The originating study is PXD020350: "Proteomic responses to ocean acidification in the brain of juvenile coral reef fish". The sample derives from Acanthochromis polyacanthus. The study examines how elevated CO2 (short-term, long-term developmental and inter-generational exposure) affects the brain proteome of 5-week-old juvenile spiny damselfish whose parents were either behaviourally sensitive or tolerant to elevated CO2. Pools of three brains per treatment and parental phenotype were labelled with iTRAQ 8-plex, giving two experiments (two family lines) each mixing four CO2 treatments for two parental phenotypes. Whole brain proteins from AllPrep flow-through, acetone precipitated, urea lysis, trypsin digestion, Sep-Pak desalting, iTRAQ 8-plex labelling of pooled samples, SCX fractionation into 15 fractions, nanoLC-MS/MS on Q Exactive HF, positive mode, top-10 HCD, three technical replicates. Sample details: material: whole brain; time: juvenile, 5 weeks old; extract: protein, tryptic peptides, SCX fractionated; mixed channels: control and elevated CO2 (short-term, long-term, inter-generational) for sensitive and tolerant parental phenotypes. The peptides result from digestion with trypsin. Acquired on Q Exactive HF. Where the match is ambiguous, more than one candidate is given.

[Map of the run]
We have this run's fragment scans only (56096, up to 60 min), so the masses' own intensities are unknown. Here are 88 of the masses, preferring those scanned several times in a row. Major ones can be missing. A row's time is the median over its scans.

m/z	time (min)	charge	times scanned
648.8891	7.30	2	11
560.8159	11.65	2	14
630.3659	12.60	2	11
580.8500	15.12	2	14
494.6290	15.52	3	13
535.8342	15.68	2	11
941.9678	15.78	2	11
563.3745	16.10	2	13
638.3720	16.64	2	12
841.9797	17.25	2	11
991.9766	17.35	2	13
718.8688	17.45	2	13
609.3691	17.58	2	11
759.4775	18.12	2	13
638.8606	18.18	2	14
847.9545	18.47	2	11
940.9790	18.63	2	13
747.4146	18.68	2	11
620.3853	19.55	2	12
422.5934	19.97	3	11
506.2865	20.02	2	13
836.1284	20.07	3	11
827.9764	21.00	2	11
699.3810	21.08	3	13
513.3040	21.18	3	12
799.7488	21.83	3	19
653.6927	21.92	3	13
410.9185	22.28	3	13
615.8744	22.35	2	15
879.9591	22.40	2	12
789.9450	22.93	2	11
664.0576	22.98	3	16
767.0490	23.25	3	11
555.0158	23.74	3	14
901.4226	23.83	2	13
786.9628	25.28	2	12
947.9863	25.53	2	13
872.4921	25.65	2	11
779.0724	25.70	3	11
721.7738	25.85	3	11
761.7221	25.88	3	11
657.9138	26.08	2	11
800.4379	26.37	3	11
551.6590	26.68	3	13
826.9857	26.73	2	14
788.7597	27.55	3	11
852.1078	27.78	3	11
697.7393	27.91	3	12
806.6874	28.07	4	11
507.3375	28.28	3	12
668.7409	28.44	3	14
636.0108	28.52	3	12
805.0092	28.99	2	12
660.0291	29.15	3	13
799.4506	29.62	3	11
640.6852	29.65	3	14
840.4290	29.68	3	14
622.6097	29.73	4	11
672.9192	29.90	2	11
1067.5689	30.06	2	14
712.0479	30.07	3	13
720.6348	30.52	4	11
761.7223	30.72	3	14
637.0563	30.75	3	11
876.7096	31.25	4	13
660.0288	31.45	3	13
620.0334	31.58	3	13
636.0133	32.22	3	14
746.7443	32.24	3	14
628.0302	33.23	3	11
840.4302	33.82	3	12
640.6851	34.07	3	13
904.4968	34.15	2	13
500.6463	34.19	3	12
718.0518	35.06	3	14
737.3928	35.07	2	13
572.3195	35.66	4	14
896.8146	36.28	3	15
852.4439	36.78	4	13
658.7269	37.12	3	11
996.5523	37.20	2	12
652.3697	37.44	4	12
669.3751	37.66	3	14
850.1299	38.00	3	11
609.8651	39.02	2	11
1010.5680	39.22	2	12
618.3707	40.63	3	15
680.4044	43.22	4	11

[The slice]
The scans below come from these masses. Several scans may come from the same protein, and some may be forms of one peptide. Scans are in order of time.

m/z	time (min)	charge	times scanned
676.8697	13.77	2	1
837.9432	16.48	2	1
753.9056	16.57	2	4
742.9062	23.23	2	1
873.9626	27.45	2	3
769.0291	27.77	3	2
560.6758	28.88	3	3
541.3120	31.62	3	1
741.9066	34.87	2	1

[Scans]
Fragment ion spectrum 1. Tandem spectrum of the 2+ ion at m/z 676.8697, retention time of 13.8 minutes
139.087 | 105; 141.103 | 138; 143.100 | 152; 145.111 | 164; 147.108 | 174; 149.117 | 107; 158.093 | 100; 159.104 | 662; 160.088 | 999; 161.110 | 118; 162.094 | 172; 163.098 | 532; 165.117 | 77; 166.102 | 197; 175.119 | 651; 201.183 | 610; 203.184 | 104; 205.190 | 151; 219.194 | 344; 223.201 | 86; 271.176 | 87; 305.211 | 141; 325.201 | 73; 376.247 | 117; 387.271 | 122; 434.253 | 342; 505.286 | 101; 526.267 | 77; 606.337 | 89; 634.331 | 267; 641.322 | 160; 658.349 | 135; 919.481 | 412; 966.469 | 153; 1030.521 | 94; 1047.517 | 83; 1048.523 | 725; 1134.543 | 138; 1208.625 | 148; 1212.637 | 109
Match: (itraq8)-EGSASTEVLR (strong, 90%)
Annotation: 175.119 -> y1 | 387.271 -> y3 | 919.481 -> y9 | 434.253 -> b1 | 966.469 -> b7 | 158.093 -> y1-NH3 | 271.176 -> y2-NH3 | 1047.517 -> b8-H2O | 305.211 -> intact tag

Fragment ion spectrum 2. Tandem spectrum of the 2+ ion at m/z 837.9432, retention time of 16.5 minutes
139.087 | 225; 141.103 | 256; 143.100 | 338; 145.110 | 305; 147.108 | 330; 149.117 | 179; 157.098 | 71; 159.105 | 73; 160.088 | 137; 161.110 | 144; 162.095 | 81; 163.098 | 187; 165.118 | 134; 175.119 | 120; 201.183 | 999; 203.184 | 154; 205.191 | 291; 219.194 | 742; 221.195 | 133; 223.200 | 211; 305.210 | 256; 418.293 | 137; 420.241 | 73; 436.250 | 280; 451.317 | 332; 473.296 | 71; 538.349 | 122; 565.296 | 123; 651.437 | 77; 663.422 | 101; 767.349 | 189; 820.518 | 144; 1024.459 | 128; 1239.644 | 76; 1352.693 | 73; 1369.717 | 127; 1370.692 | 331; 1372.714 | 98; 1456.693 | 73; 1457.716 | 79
Match: (itraq8)-MESDQELSK(itraq8) (very strong, 99%)
Annotation: 451.317 -> y1 | 538.349 -> y2 | 651.437 -> y3 | 1239.644 -> y8 | 436.250 -> b1 | 565.296 -> b2 | 767.349 -> b4 | 1024.459 -> b6 | 305.210 -> intact tag

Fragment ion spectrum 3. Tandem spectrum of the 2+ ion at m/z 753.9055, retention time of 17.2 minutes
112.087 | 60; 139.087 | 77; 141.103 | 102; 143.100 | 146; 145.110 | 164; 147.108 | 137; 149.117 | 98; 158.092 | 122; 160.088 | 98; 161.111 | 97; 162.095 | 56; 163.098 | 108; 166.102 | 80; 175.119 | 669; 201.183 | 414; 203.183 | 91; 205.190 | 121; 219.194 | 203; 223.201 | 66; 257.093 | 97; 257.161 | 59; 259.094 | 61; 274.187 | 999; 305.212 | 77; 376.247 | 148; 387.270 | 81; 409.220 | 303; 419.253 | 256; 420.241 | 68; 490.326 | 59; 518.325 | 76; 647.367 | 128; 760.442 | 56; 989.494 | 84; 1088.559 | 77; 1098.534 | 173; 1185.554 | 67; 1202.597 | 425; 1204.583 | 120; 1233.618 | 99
Match: (itraq8)-NVELTQEDVR (very strong, 99%)
Annotation: 175.119 -> y1 | 274.187 -> y2 | 989.494 -> y8 | 1088.559 -> y9 | 419.253 -> b1 | 518.325 -> b2 | 647.367 -> b3 | 1233.618 -> b8 | 158.092 -> y1-NH3 | 257.161 -> y2-NH3 | 490.326 -> a2 | 112.087 -> R-NH3 immonium | 305.212 -> intact tag

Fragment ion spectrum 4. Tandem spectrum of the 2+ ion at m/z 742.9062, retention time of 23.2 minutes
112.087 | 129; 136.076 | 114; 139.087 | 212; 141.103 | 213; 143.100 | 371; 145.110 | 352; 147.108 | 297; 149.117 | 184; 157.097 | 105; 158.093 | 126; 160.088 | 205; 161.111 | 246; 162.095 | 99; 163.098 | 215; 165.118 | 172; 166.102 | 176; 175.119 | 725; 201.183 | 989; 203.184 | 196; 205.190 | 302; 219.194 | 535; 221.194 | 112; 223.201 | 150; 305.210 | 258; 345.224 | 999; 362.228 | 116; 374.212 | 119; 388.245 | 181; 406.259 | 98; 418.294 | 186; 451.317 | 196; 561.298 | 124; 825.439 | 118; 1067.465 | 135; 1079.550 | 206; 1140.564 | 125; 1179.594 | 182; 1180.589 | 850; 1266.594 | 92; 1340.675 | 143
Match: (itraq8)-TGSFQVTDLGR (very strong, 99%)
Annotation: 175.119 -> y1 | 345.224 -> y3 | 561.298 -> y5 | 1079.550 -> y10 | 406.259 -> b1 | 825.439 -> b5 | 158.093 -> y1-NH3 | 112.087 -> R-NH3 immonium | 305.210 -> intact tag

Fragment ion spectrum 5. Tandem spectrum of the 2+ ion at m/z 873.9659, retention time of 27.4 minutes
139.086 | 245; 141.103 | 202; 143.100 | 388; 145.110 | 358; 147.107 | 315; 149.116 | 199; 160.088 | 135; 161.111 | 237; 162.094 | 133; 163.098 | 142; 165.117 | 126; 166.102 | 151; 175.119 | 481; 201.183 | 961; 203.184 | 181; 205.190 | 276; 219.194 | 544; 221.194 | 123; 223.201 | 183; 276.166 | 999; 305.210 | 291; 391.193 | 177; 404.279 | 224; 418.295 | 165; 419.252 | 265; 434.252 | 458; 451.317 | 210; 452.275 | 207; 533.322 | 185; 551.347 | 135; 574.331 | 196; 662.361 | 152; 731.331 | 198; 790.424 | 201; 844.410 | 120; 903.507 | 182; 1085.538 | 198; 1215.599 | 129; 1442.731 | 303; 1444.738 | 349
Match: (itraq8)-EVEQLLGPADDTR (very strong, 99%)
Annotation: 175.119 -> y1 | 276.166 -> y2 | 391.193 -> y3 | 731.331 -> y7 | 844.410 -> y8 | 434.252 -> b1 | 533.322 -> b2 | 662.361 -> b3 | 790.424 -> b4 | 903.507 -> b5 | 305.210 -> intact tag

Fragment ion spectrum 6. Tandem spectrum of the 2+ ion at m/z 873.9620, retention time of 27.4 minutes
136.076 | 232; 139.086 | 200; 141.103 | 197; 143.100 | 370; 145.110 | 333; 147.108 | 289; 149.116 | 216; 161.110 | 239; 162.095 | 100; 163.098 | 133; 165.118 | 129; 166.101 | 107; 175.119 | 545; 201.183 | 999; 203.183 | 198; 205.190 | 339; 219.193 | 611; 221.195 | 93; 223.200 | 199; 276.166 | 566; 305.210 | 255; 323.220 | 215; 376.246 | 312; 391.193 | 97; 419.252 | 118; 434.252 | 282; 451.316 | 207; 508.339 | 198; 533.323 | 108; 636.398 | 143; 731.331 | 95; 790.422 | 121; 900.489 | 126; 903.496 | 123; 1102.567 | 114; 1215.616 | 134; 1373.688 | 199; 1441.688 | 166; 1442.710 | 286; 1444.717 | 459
Same precursor as scan 5 and at about the same time. The peaks in common include that scan's b1, b2, b4, y1, y2, y3 and y7.
Match: (itraq8)-EVEQLLGPADDTR (very strong, 99%)
Annotation: 175.119 -> y1 | 276.166 -> y2 | 391.193 -> y3 | 731.331 -> y7 | 434.252 -> b1 | 533.323 -> b2 | 790.422 -> b4 | 305.210 -> intact tag

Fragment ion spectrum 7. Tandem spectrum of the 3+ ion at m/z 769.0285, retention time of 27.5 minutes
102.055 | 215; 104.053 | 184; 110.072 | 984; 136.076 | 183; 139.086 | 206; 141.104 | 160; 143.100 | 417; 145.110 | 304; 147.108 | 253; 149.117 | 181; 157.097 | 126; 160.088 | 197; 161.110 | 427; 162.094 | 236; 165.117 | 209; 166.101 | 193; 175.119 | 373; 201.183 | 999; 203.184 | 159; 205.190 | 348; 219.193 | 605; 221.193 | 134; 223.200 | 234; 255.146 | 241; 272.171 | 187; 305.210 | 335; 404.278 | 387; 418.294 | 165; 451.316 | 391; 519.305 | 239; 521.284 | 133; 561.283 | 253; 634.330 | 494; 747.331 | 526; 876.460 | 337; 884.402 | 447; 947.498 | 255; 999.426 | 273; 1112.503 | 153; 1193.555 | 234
Match: (itraq8)-VDDLEAMDIDHGESMAPR (very strong, 99%)
Annotation: 175.119 -> y1 | 272.171 -> y2 | 561.283 -> y5 | 747.331 -> y7 | 884.402 -> y8 | 999.426 -> y9 | 1112.503 -> y10 | 404.278 -> b1 | 519.305 -> b2 | 634.330 -> b3 | 876.460 -> b5 | 947.498 -> b6 | 1193.555 -> b8 | 255.146 -> y2-NH3 | 102.055 -> E immonium | 104.053 -> M immonium | 110.072 -> H immonium | 305.210 -> intact tag

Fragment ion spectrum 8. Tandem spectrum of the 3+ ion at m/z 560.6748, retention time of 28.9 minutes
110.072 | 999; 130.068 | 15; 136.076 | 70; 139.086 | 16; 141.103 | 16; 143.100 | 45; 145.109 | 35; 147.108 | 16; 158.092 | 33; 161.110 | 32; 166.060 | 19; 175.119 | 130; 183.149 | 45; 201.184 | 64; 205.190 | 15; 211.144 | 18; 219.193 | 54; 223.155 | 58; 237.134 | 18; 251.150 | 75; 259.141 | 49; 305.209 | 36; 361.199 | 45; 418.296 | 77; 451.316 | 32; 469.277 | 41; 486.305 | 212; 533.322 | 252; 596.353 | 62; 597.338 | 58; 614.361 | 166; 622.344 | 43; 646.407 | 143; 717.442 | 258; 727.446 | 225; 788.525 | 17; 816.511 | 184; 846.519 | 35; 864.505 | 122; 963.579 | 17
Match: (itraq8)-LDLAVHLQPITR (very strong, 99%)
Annotation: 175.119 -> y1 | 486.305 -> y4 | 614.361 -> y5 | 727.446 -> y6 | 864.505 -> y7 | 963.579 -> y8 | 418.296 -> b1 | 533.322 -> b2 | 646.407 -> b3 | 717.442 -> b4 | 816.511 -> b5 | 158.092 -> y1-NH3 | 259.141 -> y2-NH3 | 469.277 -> y4-NH3 | 596.353 -> y5-H2O | 597.338 -> y5-NH3 | 183.149 -> internal PI-CO | 211.144 -> internal PI | 223.155 -> internal HL-CO | 237.134 -> internal VH | 251.150 -> internal HL | 110.072 -> H immonium

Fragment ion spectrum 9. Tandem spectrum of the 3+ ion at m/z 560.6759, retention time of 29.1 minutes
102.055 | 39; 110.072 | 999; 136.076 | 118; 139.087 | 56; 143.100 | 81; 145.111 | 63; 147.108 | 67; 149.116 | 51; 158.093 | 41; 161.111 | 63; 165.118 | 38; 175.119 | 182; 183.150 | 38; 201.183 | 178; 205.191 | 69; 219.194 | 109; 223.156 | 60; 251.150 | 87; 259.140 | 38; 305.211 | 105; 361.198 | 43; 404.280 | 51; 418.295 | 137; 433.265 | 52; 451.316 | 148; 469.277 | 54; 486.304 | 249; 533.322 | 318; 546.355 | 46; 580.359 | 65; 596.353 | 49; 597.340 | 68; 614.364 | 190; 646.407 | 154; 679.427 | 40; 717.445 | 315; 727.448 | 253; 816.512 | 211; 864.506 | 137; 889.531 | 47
The same precursor as scan 8 and at about the same time. The peaks in common include that scan's b3, b4, b5, y1, y4, y5, y6 and y7.
Match: (itraq8)-LDLAVHLQPITR (very strong, 99%)
Annotation: 175.119 -> y1 | 486.304 -> y4 | 614.364 -> y5 | 727.448 -> y6 | 864.506 -> y7 | 418.295 -> b1 | 533.322 -> b2 | 646.407 -> b3 | 717.445 -> b4 | 816.512 -> b5 | 158.093 -> y1-NH3 | 259.140 -> y2-NH3 | 469.277 -> y4-NH3 | 596.353 -> y5-H2O | 597.340 -> y5-NH3 | 223.156 -> internal HL-CO | 251.150 -> internal HL | 110.072 -> H immonium | 305.211 -> intact tag

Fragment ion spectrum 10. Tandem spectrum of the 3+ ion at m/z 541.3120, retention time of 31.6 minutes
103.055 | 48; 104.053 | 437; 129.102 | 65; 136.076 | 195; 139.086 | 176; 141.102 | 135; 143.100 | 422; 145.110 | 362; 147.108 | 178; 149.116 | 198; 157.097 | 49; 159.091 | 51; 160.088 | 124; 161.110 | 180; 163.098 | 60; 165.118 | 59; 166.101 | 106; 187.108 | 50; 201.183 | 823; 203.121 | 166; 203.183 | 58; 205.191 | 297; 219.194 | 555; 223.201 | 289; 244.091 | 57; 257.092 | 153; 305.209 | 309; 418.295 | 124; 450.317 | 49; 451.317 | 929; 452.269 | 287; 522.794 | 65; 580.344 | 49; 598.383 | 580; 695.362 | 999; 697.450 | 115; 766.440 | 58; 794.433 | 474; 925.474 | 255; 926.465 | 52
Match: (itraq8)-FQDVMVFK(itraq8) (very strong, 99%)
Annotation: 451.317 -> y1 | 598.383 -> y2 | 697.450 -> y3 | 580.344 -> b2 | 695.362 -> b3 | 794.433 -> b4 | 925.474 -> b5 | 766.440 -> a4 | 104.053 -> M immonium | 305.209 -> intact tag

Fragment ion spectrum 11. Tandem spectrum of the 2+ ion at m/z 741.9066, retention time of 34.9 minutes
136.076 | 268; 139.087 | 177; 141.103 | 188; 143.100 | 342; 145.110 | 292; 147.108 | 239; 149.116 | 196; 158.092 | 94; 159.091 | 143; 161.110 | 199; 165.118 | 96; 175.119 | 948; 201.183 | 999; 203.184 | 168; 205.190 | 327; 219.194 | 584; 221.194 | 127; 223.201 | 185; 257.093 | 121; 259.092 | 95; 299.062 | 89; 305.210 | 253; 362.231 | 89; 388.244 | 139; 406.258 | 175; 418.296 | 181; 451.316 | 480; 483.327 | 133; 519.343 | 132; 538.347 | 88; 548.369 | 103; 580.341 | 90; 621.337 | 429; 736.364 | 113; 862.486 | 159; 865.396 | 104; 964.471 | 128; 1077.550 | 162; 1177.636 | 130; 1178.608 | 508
Match: (itraq8)-TLVEDLFADR (very strong, 99%)
Annotation: 175.119 -> y1 | 621.337 -> y5 | 736.364 -> y6 | 865.396 -> y7 | 964.471 -> y8 | 1077.550 -> y9 | 406.258 -> b1 | 519.343 -> b2 | 862.486 -> b5 | 158.092 -> y1-NH3 | 305.210 -> intact tag

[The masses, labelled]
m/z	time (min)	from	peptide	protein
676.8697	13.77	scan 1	(itraq8)-EGSASTEVLR	U5 small nuclear ribonucleoprotein 200 kDa helicase (A0A3Q1FMF9)
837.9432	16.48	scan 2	(itraq8)-MESDQELSK(itraq8)	U5 small nuclear ribonucleoprotein 200 kDa helicase (A0A3Q1FMF9)
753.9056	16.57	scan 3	(itraq8)-NVELTQEDVR	U5 small nuclear ribonucleoprotein 200 kDa helicase (A0A3Q1FMF9)
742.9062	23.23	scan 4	(itraq8)-TGSFQVTDLGR	U5 small nuclear ribonucleoprotein 200 kDa helicase (A0A3Q1FMF9)
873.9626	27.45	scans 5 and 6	(itraq8)-EVEQLLGPADDTR	U5 small nuclear ribonucleoprotein 200 kDa helicase (A0A3Q1FMF9)
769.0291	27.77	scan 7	(itraq8)-VDDLEAMDIDHGESMAPR	U5 small nuclear ribonucleoprotein 200 kDa helicase (A0A3Q1FMF9)
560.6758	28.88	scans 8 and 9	(itraq8)-LDLAVHLQPITR	U5 small nuclear ribonucleoprotein 200 kDa helicase (A0A3Q1FMF9)
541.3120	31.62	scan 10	(itraq8)-FQDVMVFK(itraq8)	Spermidine synthase (A0A3Q1HIF8)
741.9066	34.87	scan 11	(itraq8)-TLVEDLFADR	U5 small nuclear ribonucleoprotein 200 kDa helicase (A0A3Q1FMF9)

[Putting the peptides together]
- Scans 1, 2, 3, 4, 5, 6, 7, 8, 9 and 11: 8 peptides of U5 small nuclear ribonucleoprotein 200 kDa helicase (A0A3Q1FMF9). These scans cover residues 156-168, 350-358, 387-404, 636-645, 752-761, 793-802, 974-984 and 1182-1193 of its 2136 residues.